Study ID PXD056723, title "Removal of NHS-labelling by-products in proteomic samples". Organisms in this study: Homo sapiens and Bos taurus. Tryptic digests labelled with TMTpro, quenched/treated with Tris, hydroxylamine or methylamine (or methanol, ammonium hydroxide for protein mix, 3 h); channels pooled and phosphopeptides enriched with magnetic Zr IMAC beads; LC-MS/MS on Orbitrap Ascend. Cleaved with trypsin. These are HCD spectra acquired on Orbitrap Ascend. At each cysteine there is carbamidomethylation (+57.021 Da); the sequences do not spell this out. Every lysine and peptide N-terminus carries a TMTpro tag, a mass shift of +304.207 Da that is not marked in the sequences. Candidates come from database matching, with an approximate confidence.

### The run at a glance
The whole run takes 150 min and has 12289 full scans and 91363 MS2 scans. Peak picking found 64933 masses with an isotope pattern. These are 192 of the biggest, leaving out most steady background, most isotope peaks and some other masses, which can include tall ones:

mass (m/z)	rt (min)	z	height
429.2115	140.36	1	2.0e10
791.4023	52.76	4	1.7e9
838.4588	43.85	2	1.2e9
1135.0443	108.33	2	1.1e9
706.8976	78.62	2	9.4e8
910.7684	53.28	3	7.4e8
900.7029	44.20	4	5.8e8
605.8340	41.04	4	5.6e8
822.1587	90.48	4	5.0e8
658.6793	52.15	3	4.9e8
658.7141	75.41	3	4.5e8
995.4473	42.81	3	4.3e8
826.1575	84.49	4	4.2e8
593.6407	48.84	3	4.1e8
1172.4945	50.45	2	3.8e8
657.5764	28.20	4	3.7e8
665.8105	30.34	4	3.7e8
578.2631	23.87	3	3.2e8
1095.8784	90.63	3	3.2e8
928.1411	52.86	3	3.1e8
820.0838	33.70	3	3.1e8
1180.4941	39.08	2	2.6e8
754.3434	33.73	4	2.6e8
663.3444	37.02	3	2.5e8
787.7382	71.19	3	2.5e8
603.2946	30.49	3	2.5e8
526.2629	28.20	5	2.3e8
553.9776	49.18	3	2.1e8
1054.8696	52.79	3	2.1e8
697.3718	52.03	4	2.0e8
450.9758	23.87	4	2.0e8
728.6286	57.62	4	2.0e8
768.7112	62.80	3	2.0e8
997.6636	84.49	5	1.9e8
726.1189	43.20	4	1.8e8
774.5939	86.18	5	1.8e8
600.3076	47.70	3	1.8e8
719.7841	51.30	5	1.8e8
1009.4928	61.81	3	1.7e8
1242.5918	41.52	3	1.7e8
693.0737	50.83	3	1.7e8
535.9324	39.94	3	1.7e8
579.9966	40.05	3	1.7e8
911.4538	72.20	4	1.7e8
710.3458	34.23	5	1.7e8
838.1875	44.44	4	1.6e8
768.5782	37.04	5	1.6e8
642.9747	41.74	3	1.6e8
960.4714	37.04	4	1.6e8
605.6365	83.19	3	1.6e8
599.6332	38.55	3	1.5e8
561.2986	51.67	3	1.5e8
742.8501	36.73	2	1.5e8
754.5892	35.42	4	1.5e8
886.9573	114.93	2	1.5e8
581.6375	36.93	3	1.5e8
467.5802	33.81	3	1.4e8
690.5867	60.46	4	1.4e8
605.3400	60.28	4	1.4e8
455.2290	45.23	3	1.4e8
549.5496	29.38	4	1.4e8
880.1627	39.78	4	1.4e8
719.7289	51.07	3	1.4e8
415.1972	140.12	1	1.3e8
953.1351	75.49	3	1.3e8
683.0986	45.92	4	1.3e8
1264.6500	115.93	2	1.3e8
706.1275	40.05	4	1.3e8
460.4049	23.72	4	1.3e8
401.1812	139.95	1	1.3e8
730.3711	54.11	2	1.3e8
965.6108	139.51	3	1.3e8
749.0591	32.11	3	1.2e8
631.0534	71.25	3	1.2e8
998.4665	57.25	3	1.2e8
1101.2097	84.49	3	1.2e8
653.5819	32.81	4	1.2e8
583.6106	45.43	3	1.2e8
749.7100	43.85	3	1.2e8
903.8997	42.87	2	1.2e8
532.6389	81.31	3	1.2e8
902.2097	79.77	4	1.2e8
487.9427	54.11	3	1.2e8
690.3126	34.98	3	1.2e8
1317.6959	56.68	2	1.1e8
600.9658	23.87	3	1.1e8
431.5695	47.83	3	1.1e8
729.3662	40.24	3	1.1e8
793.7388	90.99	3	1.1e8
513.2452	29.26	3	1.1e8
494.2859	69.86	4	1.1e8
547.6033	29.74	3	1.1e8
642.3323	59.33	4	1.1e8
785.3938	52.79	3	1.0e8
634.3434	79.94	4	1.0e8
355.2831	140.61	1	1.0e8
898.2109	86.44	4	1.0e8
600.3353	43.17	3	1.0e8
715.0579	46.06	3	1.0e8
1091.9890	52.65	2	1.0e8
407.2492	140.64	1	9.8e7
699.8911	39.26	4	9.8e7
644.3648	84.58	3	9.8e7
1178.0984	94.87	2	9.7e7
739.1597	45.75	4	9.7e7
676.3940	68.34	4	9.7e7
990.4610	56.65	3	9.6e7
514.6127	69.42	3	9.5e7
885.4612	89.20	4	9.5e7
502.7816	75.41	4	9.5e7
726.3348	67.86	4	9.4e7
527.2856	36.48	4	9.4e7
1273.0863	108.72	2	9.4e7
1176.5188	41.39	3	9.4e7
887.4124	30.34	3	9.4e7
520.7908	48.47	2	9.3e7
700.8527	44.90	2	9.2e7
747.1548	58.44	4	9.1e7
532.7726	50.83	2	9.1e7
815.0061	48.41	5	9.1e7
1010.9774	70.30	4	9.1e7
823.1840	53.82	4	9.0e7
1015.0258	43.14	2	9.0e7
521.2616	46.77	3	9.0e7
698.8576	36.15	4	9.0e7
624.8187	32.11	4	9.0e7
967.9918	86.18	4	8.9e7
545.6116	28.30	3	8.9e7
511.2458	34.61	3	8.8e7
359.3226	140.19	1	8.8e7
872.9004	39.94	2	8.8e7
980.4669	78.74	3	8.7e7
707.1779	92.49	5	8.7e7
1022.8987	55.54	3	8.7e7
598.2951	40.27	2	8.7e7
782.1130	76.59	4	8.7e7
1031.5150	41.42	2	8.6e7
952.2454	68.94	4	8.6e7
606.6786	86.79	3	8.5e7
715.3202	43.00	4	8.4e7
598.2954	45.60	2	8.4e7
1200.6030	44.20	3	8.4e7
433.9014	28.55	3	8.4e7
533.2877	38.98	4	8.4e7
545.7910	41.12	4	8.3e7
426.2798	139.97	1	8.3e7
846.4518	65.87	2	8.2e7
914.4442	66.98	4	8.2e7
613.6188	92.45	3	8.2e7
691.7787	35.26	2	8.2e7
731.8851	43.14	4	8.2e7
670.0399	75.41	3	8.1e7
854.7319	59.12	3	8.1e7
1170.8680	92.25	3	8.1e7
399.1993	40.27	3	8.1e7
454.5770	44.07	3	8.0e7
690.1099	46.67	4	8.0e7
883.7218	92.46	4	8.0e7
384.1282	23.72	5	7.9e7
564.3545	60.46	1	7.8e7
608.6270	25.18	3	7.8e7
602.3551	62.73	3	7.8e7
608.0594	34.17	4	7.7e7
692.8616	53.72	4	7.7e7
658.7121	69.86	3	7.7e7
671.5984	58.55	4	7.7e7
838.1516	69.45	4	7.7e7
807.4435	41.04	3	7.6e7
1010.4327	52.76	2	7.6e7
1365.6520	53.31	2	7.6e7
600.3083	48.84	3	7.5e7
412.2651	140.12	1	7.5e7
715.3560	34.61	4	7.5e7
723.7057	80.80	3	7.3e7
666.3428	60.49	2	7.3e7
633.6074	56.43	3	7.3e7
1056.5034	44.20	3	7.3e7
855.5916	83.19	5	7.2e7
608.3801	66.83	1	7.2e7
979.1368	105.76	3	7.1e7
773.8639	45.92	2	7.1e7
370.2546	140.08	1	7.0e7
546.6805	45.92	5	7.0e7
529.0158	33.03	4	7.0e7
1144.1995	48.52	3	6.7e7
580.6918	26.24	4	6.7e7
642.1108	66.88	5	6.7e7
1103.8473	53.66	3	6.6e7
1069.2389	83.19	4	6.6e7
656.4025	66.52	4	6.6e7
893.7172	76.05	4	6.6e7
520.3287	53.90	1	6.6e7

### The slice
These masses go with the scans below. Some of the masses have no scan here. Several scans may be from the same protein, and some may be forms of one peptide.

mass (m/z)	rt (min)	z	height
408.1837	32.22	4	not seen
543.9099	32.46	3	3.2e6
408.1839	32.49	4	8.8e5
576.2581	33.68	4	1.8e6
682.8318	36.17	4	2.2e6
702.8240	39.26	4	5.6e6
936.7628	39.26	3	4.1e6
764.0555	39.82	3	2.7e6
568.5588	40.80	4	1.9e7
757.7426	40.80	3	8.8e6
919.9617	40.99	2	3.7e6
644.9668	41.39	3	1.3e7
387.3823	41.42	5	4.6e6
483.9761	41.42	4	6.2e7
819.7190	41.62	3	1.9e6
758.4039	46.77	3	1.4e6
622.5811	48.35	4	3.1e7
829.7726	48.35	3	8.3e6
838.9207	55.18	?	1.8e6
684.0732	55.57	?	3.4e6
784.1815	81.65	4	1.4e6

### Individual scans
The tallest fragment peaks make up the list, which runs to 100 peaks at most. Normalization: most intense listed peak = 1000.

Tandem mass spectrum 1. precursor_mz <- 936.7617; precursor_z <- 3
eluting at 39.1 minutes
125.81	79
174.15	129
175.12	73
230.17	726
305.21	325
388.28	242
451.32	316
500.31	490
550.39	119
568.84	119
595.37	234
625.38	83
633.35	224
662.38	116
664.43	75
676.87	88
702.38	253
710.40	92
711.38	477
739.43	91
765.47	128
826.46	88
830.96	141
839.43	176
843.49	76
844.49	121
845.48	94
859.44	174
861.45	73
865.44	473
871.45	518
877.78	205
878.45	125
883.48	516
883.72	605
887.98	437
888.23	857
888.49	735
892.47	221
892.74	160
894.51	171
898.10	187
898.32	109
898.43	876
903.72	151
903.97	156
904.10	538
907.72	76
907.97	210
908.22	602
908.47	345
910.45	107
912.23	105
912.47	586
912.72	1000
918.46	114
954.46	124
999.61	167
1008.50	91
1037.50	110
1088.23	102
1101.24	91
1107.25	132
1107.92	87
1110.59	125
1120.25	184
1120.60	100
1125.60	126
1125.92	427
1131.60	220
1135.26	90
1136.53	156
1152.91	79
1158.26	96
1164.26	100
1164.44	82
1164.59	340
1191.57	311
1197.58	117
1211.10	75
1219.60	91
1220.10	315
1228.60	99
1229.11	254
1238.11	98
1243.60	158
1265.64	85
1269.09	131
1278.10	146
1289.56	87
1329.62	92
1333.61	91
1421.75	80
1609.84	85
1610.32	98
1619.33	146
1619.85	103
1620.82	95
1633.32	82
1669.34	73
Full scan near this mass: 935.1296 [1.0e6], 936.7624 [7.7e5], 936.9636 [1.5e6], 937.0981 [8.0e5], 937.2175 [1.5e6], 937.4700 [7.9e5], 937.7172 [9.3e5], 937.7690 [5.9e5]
Marked peaks: 595.37: y3 +KSG; 710.40: y4 +D; 839.43: y5 +E; 954.46: y6 +D; 1289.56: y9 +PGT[+79.9663]; 999.61: b3 +KFD; 500.31: b3(2+); 568.84: b4(2+) +H; 633.35: b5(2+) +E; 676.87: b6(2+) +S; 1037.50: y7-98; 1191.57: y9-98; 1421.75: b7-98; 711.38: b7-98(2+); 904.10: p-98(3+); 305.21: tag ion
Best candidate: KFDHESS[+79.9663]PGT[+79.9663]DEDKSG (0.95)

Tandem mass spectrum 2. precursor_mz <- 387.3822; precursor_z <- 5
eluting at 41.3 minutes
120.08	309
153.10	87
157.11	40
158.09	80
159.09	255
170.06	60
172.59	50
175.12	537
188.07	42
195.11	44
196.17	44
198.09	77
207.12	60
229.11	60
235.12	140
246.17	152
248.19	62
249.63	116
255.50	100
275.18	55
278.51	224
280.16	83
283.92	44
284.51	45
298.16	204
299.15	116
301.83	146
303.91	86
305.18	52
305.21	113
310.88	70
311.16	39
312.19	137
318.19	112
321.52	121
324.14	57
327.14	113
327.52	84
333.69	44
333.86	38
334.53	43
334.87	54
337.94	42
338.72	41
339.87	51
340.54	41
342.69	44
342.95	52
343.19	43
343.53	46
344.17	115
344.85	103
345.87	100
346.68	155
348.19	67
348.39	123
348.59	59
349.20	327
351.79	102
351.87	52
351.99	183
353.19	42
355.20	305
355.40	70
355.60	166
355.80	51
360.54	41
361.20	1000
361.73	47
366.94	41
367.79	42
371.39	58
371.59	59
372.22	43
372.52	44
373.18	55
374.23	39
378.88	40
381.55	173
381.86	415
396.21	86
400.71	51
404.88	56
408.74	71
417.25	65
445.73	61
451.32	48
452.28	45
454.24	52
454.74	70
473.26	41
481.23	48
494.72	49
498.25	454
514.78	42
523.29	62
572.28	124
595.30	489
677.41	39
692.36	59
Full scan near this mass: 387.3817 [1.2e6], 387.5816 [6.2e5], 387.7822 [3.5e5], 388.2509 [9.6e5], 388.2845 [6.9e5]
Marked peaks: 175.12: y1 +R; 361.20: y2 +W; 498.25: y3 +H; 249.63: y3(2+); 595.30: y4 +P; 298.16: y4(2+); 692.36: y5 +P; 346.68: y5(2+); 452.28: b1 +F; 255.50: b3(3+) +RR; 311.16: b4(3+) +S[+79.9663]; 157.11: y1-18; 158.09: y1-17; 344.17: y2-17; 172.59: y2-17(2+); 481.23: y3-17; 374.23: b3-17(2+); 417.25: b4-98(2+); 572.28: b6-98(2+); 367.79: p-98(5+); 120.08: imm(F); 159.09: imm(W); 305.21: tag ion
Best candidate: FRRS[+79.9663]ET[+79.9663]PPHWR (0.99)

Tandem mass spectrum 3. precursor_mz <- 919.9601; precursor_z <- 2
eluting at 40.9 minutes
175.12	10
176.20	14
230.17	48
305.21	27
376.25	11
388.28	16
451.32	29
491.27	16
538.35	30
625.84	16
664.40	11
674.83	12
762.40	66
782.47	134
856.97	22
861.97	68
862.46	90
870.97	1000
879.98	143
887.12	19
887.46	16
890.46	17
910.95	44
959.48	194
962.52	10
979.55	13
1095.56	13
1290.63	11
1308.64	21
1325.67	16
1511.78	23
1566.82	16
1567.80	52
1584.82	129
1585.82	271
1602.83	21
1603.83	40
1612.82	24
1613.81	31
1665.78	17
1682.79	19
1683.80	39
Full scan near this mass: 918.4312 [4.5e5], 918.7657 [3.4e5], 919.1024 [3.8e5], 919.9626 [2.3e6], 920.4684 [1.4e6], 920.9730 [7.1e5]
Marked peaks: 451.32: y1 +K; 538.35: y2 +S; 782.47: y4 +PF; 674.83: y8(2+); 376.25: b1 +A; 491.27: b2 +D; 762.40: b4 +RD; 890.46: b5 +Q; 979.55: y6-98; 625.84: y8-98(2+); 959.48: b6-98; 1290.63: b9-98; 862.46: a5; 870.97: p-98(2+); 910.95: p-18(2+); 305.21: tag ion
Best candidate: ADRDQS[+79.9663]PFSK (0.99)

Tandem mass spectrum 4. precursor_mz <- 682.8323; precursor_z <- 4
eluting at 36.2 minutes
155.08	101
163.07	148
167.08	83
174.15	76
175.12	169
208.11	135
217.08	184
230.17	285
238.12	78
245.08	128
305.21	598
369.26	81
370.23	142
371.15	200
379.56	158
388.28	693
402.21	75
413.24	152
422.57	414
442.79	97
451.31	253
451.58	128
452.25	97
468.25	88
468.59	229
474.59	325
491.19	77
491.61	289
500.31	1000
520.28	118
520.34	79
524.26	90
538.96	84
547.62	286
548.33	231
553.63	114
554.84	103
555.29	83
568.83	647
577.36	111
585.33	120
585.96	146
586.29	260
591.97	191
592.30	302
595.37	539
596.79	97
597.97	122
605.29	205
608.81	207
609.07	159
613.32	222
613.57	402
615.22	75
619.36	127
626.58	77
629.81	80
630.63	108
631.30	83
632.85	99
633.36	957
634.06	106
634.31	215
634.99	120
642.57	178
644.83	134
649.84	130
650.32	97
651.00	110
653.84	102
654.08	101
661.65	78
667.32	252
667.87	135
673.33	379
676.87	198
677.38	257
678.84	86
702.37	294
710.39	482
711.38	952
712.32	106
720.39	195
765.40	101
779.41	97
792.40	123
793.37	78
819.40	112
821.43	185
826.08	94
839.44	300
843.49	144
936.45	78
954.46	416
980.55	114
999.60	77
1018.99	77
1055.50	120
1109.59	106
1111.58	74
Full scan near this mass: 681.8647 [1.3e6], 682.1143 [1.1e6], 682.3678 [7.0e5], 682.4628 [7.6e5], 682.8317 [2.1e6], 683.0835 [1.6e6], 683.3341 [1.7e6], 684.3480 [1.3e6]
Against scan 1, this peptide measures about 79.96 Da lighter. Shared peaks include that scan's b3(2+), b4(2+), b5(2+), b6(2+), y3, y4, y5 and y6.
Marked peaks: 163.07: y2 +SG; 595.37: y3 +K; 710.39: y4 +D; 839.44: y5 +E; 954.46: y6 +D; 1055.50: y7 +T; 605.29: y9(2+) +PG; 369.26: b1(2+) +K; 442.79: b2(2+) +F; 999.60: b3 +D; 500.31: b3(2+); 568.83: b4(2+) +H; 379.56: b4(3+); 633.36: b5(2+) +E; 422.57: b5(3+); 676.87: b6(2+) +S; 451.58: b6(3+); 630.63: b11(3+); 577.36: y3-18; 821.43: y5-18; 936.45: y6-18; 667.87: b6-18(2+); 711.38: b7-98(2+); 371.15: internal PGTD; 615.22: internal PGTDED; 677.38: internal EDK; 792.40: internal DEDK; 305.21: tag ion
Best candidate: KFDHESS[+79.9663]PGTDEDKSG (0.85); or KFDHES[+79.9663]SPGTDEDKSG (0.10)

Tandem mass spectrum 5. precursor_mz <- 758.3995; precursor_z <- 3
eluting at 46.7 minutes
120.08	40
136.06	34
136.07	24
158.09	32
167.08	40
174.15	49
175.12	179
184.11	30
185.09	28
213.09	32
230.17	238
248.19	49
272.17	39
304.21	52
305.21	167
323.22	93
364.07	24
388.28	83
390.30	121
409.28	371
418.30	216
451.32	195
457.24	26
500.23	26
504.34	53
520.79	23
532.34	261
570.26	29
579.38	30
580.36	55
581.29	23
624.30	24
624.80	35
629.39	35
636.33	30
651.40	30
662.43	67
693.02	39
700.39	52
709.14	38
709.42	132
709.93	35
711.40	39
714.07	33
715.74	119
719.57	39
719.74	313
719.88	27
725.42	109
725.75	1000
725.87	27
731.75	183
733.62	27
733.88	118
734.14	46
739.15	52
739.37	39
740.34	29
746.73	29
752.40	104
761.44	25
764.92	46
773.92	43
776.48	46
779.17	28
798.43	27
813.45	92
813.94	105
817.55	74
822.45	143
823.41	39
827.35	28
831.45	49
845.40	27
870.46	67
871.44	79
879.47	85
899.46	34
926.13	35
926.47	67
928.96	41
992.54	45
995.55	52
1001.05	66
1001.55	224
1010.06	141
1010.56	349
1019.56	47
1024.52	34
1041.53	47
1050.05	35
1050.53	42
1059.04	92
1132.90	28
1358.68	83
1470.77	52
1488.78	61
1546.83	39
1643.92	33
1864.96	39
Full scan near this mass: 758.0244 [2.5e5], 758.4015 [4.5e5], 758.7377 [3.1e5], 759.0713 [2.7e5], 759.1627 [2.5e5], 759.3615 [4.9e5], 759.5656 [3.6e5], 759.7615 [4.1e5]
Marked peaks: none
Best candidate: unknown

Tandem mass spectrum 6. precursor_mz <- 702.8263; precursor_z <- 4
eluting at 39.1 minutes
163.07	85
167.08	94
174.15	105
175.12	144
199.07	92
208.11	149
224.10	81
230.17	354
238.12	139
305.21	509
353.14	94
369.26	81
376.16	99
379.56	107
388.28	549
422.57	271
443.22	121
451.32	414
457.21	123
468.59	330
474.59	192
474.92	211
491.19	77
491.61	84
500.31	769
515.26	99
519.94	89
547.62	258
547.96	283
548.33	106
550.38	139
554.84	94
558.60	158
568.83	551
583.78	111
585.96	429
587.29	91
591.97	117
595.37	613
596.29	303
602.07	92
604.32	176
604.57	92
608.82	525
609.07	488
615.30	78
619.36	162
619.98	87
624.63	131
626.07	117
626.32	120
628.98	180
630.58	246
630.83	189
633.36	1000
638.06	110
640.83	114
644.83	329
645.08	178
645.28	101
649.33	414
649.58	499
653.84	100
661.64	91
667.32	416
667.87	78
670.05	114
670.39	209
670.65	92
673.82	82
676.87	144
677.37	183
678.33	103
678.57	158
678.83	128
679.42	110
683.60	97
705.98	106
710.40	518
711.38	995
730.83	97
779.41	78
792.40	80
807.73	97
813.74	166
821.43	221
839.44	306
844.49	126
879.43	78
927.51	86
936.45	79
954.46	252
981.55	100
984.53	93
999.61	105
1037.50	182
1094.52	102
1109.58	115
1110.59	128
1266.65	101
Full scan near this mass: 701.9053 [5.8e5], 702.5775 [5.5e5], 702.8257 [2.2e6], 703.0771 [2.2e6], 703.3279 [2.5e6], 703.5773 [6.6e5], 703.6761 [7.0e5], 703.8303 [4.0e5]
The same neutral mass as scan 1, at another charge and at about the same time. Recurring here: that scan's b3(2+), b4(2+), b5(2+), b6(2+), y3, y4, y5 and y6.
Marked peaks: 163.07: y2 +SG; 595.37: y3 +K; 710.40: y4 +D; 839.44: y5 +E; 954.46: y6 +D; 645.28: y9(2+) +PGT[+79.9663]; 369.26: b1(2+) +K; 999.61: b3 +FD; 500.31: b3(2+); 568.83: b4(2+) +H; 379.56: b4(3+); 633.36: b5(2+) +E; 422.57: b5(3+); 676.87: b6(2+) +S; 558.60: b9(3+) +S[+79.9663]PG; 821.43: y5-18; 936.45: y6-18; 1037.50: y7-98; 1094.52: y8-98; 596.29: y9-98(2+); 667.87: b6-18(2+); 711.38: b7-98(2+); 678.33: p-98(4+); 677.37: internal EDK; 792.40: internal DEDK; 305.21: tag ion
Best candidate: KFDHESS[+79.9663]PGT[+79.9663]DEDKSG (0.95); or KFDHES[+79.9663]SPGT[+79.9663]DEDKSG (0.05)

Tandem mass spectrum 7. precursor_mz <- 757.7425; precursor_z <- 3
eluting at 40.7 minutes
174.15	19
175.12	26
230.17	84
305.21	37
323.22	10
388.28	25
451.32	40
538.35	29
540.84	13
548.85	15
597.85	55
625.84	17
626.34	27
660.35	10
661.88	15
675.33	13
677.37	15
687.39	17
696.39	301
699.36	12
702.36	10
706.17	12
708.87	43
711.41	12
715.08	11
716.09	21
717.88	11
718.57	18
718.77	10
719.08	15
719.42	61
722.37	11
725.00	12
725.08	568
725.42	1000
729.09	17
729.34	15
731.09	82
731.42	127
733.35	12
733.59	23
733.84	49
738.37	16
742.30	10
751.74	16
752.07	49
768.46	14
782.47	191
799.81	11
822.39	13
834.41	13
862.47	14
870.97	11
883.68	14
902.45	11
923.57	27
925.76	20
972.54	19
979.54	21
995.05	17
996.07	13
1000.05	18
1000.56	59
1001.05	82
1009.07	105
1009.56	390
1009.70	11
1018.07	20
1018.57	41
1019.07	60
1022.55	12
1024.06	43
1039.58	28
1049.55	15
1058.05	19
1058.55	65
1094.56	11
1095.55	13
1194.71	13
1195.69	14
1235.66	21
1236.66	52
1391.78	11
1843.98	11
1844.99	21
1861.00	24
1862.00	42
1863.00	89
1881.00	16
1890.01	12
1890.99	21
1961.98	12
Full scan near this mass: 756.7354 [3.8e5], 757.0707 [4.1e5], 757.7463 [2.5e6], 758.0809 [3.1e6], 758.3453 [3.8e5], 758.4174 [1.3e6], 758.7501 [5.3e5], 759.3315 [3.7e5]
Against scan 3, the neutral mass is about 432.30 Da heavier. Shared peaks include scan 3's y1, y2 and y4. Moved by the same mass: scan 3's b2 to 923.57 (b3 here), b4 to 1194.71 (b5 here).
Marked peaks: 451.32: y1 +K; 538.35: y2 +S; 782.47: y4 +PF; 923.57: b3 +KAD; 1194.71: b5 +RD; 597.85: b5(2+); 661.88: b6(2+) +Q; 979.54: y6-98; 1094.56: y7-98; 625.84: y8-98(2+); 1391.78: b7-98; 696.39: b7-98(2+); 902.45: b10-17(2+); 725.08: p-98(3+); 751.74: p-18(3+); 752.07: p-17(3+); 305.21: tag ion; 725.42: p-98(3+) iso1
Best candidate: KADRDQS[+79.9663]PFSK (0.99)

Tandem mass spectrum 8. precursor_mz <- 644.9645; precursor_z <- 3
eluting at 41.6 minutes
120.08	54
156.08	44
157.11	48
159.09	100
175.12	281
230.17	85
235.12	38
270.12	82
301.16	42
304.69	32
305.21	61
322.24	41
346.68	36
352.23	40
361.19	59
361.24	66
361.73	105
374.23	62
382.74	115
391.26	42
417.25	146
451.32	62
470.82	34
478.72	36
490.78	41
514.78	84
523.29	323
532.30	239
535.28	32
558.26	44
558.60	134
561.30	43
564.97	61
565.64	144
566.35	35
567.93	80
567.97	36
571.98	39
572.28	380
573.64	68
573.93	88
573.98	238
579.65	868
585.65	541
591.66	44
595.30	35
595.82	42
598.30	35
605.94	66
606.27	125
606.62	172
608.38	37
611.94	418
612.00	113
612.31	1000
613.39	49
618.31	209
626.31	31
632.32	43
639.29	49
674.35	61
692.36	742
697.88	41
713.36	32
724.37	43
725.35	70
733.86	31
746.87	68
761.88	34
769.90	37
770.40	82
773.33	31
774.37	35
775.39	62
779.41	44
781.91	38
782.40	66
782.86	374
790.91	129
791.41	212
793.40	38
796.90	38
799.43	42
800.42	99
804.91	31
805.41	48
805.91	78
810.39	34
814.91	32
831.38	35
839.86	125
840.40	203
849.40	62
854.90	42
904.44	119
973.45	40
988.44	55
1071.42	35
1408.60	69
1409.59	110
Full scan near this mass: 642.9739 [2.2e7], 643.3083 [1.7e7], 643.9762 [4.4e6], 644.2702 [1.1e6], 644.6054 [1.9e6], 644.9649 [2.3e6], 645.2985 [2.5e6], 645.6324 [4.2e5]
Same neutral mass as scan 2, in a different charge state and at about the same time. Shared peaks include that scan's y1, y2, y4, y5 and y5(2+).
Marked peaks: 175.12: y1 +R; 361.19: y2 +W; 595.30: y4 +PH; 692.36: y5 +P; 346.68: y5(2+); 608.38: b2 +FR; 304.69: b2(2+); 382.74: b3(2+) +R; 157.11: y1-18; 775.39: y6-98; 904.44: y7-98; 1071.42: y8-98; 374.23: b3-17(2+); 417.25: b4-98(2+); 572.28: b6-98(2+); 612.31: p-98(3+); 639.29: p-17(3+); 120.08: imm(F); 159.09: imm(W); 305.21: tag ion
Best candidate: FRRS[+79.9663]ET[+79.9663]PPHWR (0.99)

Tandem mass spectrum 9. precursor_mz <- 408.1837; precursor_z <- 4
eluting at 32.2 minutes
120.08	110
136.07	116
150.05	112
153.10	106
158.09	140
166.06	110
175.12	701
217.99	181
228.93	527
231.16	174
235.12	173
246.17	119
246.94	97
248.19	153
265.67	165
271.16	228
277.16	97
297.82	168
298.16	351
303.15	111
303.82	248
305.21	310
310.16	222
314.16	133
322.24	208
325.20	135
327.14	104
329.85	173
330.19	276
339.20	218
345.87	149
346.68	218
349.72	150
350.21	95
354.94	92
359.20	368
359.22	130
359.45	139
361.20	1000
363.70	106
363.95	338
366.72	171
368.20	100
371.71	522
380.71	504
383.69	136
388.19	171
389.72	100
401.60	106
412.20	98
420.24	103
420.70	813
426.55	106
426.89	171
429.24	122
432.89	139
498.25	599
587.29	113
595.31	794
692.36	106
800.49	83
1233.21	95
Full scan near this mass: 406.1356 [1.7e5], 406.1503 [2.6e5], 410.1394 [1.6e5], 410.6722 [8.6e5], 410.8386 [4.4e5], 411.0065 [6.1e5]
Compared with scan 8, the neutral mass is about 303.17 Da lighter. Shared peaks include scan 8's y1, y2, y4, y5 and y5(2+). Moved by the same mass, divided by the ion's charge: scan 8's b3(2+) to 231.16 (b1(2+) here).
Marked peaks: 175.12: y1 +R; 361.20: y2 +W; 498.25: y3 +H; 595.31: y4 +P; 298.16: y4(2+); 692.36: y5 +P; 346.68: y5(2+); 231.16: b1(2+) +R; 158.09: y1-17; 265.67: b2-98(2+); 330.19: b3-98(2+); 420.70: b4-98(2+); 383.69: p-98(4+); 305.21: tag ion
Best candidate: RS[+79.9663]ET[+79.9663]PPHWR (0.99)

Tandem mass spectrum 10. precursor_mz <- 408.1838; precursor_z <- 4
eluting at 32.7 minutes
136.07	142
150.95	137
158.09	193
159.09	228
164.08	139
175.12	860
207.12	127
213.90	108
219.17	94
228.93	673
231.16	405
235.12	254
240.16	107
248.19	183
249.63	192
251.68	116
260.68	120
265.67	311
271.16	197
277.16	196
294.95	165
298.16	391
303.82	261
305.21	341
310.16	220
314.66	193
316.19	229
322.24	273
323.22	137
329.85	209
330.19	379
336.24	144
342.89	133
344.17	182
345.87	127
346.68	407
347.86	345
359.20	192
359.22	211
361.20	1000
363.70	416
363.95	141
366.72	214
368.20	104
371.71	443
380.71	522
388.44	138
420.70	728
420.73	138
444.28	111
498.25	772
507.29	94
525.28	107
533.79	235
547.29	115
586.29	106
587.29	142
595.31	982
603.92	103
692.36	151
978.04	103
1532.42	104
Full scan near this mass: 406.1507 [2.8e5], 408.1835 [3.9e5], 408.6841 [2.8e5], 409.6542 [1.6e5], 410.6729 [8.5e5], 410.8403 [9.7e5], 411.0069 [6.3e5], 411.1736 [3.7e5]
Same precursor as scan 9 and at about the same time. The peaks in common include that scan's b1(2+), y1, y2, y3, y4, y4(2+), y5 and y5(2+).
Marked peaks: 175.12: y1 +R; 361.20: y2 +W; 498.25: y3 +H; 249.63: y3(2+); 595.31: y4 +P; 298.16: y4(2+); 692.36: y5 +P; 346.68: y5(2+); 231.16: b1(2+) +R; 314.66: b2(2+) +S[+79.9663]; 158.09: y1-17; 344.17: y2-17; 265.67: b2-98(2+); 330.19: b3-98(2+); 420.70: b4-98(2+); 207.12: internal PH-28; 235.12: internal PH; 159.09: imm(W); 305.21: tag ion
Best candidate: RS[+79.9663]ET[+79.9663]PPHWR (0.99)

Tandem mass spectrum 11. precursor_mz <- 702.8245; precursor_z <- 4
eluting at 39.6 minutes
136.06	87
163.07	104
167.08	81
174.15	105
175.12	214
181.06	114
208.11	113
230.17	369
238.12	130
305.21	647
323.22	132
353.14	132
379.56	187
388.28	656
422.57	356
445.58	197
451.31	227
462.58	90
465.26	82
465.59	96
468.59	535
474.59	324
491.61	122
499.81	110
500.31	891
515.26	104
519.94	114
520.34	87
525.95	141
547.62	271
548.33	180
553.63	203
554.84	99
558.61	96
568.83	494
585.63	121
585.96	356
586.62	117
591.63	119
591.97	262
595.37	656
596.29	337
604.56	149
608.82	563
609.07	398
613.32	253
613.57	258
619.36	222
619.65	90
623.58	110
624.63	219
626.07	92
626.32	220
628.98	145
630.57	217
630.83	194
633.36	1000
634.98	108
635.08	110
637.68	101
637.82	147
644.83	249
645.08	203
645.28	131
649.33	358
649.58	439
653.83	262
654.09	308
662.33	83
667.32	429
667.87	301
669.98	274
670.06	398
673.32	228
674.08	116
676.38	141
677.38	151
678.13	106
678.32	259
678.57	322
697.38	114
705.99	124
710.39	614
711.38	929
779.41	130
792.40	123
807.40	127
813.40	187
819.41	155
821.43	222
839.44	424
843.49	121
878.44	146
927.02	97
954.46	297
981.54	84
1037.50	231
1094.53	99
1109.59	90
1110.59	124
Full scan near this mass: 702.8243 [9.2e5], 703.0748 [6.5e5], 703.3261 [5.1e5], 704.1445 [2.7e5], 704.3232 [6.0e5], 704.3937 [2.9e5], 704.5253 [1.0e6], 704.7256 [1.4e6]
Same neutral mass as scan 1, at another charge and at about the same time. A modification may sit on another residue here, which would move the fragments between the two sites. Shared peaks include scan 1's b3(2+), b4(2+), b5(2+), y3, y4, y5 and y6.
Marked peaks: 163.07: y2 +SG; 595.37: y3 +K; 710.39: y4 +D; 839.44: y5 +E; 954.46: y6 +D; 645.28: y9(2+) +PGT[+79.9663]; 500.31: b3(2+) +KFD; 568.83: b4(2+) +H; 379.56: b4(3+); 633.36: b5(2+) +E; 422.57: b5(3+); 558.61: b9(3+); 821.43: y5-18; 1037.50: y7-98; 1094.53: y8-98; 596.29: y9-98(2+); 667.87: b6-98(2+); 711.38: b7-98(2+); 678.32: p-98(4+); 677.38: internal EDK; 792.40: internal DEDK; 305.21: tag ion; 678.57: p-98(4+) iso1
Best candidate: KFDHES[+79.9663]SPGT[+79.9663]DEDKSG (0.55); or KFDHESS[+79.9663]PGT[+79.9663]DEDKSG (0.40)

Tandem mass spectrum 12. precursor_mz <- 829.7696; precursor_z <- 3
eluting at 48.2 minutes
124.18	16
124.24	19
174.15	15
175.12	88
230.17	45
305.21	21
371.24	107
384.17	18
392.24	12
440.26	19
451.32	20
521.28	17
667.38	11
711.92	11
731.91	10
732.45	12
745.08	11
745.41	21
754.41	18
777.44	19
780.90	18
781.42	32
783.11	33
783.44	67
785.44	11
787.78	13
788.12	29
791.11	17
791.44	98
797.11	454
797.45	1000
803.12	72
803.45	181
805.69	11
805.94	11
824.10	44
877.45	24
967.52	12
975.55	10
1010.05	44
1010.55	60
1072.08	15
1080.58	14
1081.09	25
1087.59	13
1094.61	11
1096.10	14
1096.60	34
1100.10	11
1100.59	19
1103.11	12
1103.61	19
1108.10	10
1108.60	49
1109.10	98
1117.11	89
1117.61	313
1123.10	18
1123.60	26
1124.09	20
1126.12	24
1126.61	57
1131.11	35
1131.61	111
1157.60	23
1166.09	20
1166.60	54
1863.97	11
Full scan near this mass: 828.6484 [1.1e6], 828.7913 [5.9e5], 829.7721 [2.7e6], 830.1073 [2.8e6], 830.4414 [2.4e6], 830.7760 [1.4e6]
Marked peaks: 175.12: y1 +R; 371.24: y3 +PV; 392.24: b1 +S; 521.28: b2 +E; 877.45: b5 +LNE; 711.92: b7(2+) +IK; 975.55: b11(2+); 440.26: y4-98; 1010.05: b12-98(2+); 797.11: p-98(3+); 824.10: p-17(3+); 305.21: tag ion; 797.45: p-98(3+) iso1; 1010.55: b12-98(2+) iso1
Best candidate: SELNEIKENQRS[+79.9663]PVR (0.99)

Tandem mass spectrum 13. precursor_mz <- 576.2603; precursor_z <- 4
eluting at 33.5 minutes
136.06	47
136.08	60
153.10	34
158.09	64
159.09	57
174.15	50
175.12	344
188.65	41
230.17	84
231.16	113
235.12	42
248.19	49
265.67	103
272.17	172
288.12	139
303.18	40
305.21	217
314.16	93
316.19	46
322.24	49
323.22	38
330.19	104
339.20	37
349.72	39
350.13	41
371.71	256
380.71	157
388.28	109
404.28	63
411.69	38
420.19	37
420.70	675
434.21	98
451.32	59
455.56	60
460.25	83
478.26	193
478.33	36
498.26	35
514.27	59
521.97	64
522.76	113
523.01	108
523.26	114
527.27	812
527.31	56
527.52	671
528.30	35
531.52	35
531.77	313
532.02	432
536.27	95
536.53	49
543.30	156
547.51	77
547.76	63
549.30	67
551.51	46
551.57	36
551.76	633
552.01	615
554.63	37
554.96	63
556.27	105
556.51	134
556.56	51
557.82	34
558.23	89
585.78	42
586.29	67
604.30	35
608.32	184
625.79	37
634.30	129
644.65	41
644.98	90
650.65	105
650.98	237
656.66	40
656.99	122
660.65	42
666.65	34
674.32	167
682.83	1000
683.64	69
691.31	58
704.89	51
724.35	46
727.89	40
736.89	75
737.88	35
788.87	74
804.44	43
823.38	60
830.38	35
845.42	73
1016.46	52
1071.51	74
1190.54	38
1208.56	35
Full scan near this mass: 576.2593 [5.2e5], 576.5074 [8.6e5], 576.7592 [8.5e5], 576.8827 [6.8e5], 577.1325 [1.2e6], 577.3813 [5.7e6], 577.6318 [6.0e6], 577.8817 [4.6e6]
Relative to scan 10, this peptide measures about 672.31 Da heavier. The peaks in common include scan 10's b1(2+) and y1. Moved by the same mass, divided by the ion's charge: that scan's y3(2+) to 585.78 (y8(2+) here), y4(2+) to 634.30 (y9(2+) here), y5(2+) to 682.83 (y10(2+) here).
Marked peaks: 175.12: y1 +R; 303.18: y2 +Q; 434.21: y3 +M; 691.31: y5 +QE; 585.78: y8(2+) +HWR; 634.30: y9(2+) +P; 682.83: y10(2+) +P; 455.56: y10(3+); 231.16: b1(2+) +R; 158.09: y1-17; 830.38: y6-17; 1016.46: y7-17; 625.79: y9-17(2+); 674.32: y10-17(2+); 724.35: y11-98(2+); 788.87: y12-98(2+); 265.67: b2-98(2+); 330.19: b3-98(2+); 420.70: b4-98(2+); 558.23: b6-17(2+); 551.76: p-98(4+); 159.09: imm(W); 305.21: tag ion; 552.01: p-98(4+) iso1
Best candidate: RS[+79.9663]ET[+79.9663]PPHWRQEMQR (0.99)

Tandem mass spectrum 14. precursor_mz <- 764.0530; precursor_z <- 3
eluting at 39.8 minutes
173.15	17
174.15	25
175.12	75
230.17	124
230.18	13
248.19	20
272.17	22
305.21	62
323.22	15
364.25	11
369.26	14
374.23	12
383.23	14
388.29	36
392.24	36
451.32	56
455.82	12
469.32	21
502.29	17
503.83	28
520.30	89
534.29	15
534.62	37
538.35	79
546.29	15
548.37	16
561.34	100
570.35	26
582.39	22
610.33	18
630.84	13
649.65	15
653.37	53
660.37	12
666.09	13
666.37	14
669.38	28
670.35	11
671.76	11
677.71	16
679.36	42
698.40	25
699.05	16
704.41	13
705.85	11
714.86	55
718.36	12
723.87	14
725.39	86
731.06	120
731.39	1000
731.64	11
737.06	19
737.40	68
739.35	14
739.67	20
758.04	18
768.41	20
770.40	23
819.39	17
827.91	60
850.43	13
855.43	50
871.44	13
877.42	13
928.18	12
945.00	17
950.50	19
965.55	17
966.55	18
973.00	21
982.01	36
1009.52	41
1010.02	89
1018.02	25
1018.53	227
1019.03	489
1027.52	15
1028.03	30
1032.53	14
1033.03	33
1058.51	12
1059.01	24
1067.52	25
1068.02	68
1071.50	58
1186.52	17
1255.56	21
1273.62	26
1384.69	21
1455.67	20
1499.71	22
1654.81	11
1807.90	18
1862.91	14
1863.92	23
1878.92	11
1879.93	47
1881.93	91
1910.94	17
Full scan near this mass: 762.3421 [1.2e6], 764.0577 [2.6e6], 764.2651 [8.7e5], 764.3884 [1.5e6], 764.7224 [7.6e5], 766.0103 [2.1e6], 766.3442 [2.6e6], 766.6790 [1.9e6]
Marked peaks: 451.32: y1 +K; 538.35: y2 +S; 653.37: y3 +D; 768.41: y4 +D; 855.43: y5 +S; 1071.50: y7 +SE; 1186.52: y8 +D; 369.26: b1(2+) +K; 469.32: b3(2+) +SL; 610.33: b5(2+) +S[+79.9663]D; 718.36: b7(2+) +SE; 819.39: b9(2+) +SD; 1255.56: y9-98; 1455.67: y11-98; 503.83: b4-98(2+); 561.34: b5-98(2+); 669.38: b7-98(2+); 770.40: b9-98(2+); 827.91: b10-98(2+); 871.44: b11-98(2+); 731.39: p-98(3+); 758.04: p-18(3+); 305.21: tag ion
Best candidate: KSLS[+79.9663]DSESDDSK (0.98)

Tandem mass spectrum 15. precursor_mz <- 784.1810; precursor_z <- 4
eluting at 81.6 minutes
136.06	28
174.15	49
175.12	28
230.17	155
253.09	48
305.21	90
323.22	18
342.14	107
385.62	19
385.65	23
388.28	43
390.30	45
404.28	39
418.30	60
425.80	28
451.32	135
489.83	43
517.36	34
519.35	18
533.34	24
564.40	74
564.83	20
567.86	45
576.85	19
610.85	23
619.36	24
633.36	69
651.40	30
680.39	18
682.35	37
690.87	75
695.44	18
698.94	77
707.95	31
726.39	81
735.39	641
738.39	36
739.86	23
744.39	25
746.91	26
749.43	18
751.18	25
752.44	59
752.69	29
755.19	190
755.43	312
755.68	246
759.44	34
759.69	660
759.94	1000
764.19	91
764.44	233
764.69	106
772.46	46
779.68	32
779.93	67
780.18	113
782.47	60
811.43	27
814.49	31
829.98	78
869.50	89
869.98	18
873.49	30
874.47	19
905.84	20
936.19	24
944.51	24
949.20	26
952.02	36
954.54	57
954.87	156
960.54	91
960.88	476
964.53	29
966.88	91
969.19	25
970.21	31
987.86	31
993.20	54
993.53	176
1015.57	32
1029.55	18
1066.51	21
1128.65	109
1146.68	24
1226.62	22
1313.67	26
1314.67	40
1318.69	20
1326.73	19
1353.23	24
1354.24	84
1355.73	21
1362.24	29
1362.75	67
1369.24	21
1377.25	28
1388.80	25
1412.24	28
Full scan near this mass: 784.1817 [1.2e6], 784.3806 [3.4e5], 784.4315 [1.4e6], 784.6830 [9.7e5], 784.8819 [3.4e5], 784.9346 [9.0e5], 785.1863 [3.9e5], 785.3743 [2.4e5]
Marked peaks: 451.32: y1 +K; 564.40: y2 +L; 695.44: y3 +M; 782.47: y4 +S; 869.50: y5 +S; 651.40: y6(2+) +K; 707.95: y7(2+) +L; 772.46: y8(2+) +E; 829.98: y9(2+) +N[+0.9840]; 418.30: b1 +I; 425.80: b2(2+) +K; 489.83: b3(2+) +Q; 533.34: b4(2+) +S; 738.39: b7(2+) +S[+79.9663]QD; 698.94: y7-18(2+); 1029.55: y13-98(2+); 567.86: b5-98(2+); 746.91: b8-98(2+); 811.43: b9-98(2+); 390.30: a1; 759.69: p-98(4+); 779.68: p-18(4+); 779.93: p-17(4+); 305.21: tag ion; 759.94: p-98(4+) iso1; 780.18: p-17(4+) iso1
Best candidate: IKQSS[+79.9663]QDN[+0.9840]ELKSSMLK (0.90)

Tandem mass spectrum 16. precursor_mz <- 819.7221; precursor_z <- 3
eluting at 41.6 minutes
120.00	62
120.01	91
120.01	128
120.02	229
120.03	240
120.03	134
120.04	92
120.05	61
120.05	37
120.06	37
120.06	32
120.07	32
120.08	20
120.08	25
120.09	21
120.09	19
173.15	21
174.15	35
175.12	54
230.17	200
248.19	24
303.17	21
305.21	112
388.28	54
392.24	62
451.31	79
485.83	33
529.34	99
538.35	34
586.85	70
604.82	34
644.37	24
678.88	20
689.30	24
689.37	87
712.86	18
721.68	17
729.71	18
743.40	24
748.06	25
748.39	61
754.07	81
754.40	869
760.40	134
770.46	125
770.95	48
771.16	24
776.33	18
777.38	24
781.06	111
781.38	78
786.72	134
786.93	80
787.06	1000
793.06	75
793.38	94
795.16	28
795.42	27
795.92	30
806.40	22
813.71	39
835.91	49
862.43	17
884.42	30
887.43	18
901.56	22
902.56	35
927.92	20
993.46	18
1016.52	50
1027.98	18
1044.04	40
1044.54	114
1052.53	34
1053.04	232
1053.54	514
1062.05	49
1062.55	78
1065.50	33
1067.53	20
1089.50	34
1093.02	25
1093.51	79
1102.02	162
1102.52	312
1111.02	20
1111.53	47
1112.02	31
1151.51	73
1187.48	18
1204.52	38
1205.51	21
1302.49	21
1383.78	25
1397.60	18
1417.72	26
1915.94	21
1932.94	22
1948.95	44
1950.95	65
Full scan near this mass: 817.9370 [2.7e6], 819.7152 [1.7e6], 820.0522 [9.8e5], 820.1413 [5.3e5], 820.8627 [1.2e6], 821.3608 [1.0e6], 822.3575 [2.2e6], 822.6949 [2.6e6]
Marked peaks: 451.31: y1 +K; 538.35: y2 +S; 485.83: y3(2+) +K; 529.34: y4(2+) +S; 586.85: y5(2+) +D; 644.37: y6(2+) +D; 835.91: y9(2+) +SES[+79.9663]; 689.30: y12(3+) +LS[+79.9663]D; 392.24: b1 +S; 678.88: y7-98(2+); 743.40: y8-98(2+); 884.42: y10-18(2+); 927.92: y11-98(2+); 689.37: b4-98; 1187.48: b8-98; 1302.49: b9-98; 787.06: p-98(3+); 813.71: p-18(3+); 305.21: tag ion
Best candidate: SLS[+79.9663]DSES[+79.9663]DDSKSK (0.80); or SLSDS[+79.9663]ES[+79.9663]DDSKSK (0.15)

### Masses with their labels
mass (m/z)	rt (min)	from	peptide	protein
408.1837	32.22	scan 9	RS[+79.9663]ET[+79.9663]PPHWR	PPIG
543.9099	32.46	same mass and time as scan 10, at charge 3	RS[+79.9663]ET[+79.9663]PPHWR	PPIG
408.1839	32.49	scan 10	RS[+79.9663]ET[+79.9663]PPHWR	PPIG
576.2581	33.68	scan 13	RS[+79.9663]ET[+79.9663]PPHWRQEMQR	PPIG
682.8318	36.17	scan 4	KFDHESS[+79.9663]PGTDEDKSG (site uncertain)	PPIG
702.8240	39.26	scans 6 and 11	KFDHESS[+79.9663]PGT[+79.9663]DEDKSG (site uncertain)	PPIG
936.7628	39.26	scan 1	KFDHESS[+79.9663]PGT[+79.9663]DEDKSG	PPIG
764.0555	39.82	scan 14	KSLS[+79.9663]DSESDDSK	CBX3
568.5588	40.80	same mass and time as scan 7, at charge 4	KADRDQS[+79.9663]PFSK	PPIG
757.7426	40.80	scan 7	KADRDQS[+79.9663]PFSK	PPIG
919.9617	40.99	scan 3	ADRDQS[+79.9663]PFSK	PPIG
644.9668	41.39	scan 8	FRRS[+79.9663]ET[+79.9663]PPHWR	PPIG
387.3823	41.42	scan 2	FRRS[+79.9663]ET[+79.9663]PPHWR	PPIG
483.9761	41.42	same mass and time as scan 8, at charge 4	FRRS[+79.9663]ET[+79.9663]PPHWR	PPIG
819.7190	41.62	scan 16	SLS[+79.9663]DSES[+79.9663]DDSKSK (site uncertain)	CBX3
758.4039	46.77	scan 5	no label	-
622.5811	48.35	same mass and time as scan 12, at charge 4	SELNEIKENQRS[+79.9663]PVR	PPIG
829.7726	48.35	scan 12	SELNEIKENQRS[+79.9663]PVR	PPIG
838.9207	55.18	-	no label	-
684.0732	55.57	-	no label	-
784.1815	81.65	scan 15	IKQSS[+79.9663]QDN[+0.9840]ELKSSMLK	PPIG

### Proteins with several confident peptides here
- Scans 1, 2, 3, 4, 6, 7, 8, 9, 10, 11, 12, 13 and 15: 8 peptides of Peptidyl-prolyl cis-trans isomerase G (PPIG, Q13427). These scans cover residues 353-368, 386-400, 681-707 and 739-754 of its 754 residues.
- Scans 14 and 16: 2 peptides of Chromobox protein homolog 3 (CBX3, Q13185). These scans cover residues 92-105 of its 183 residues.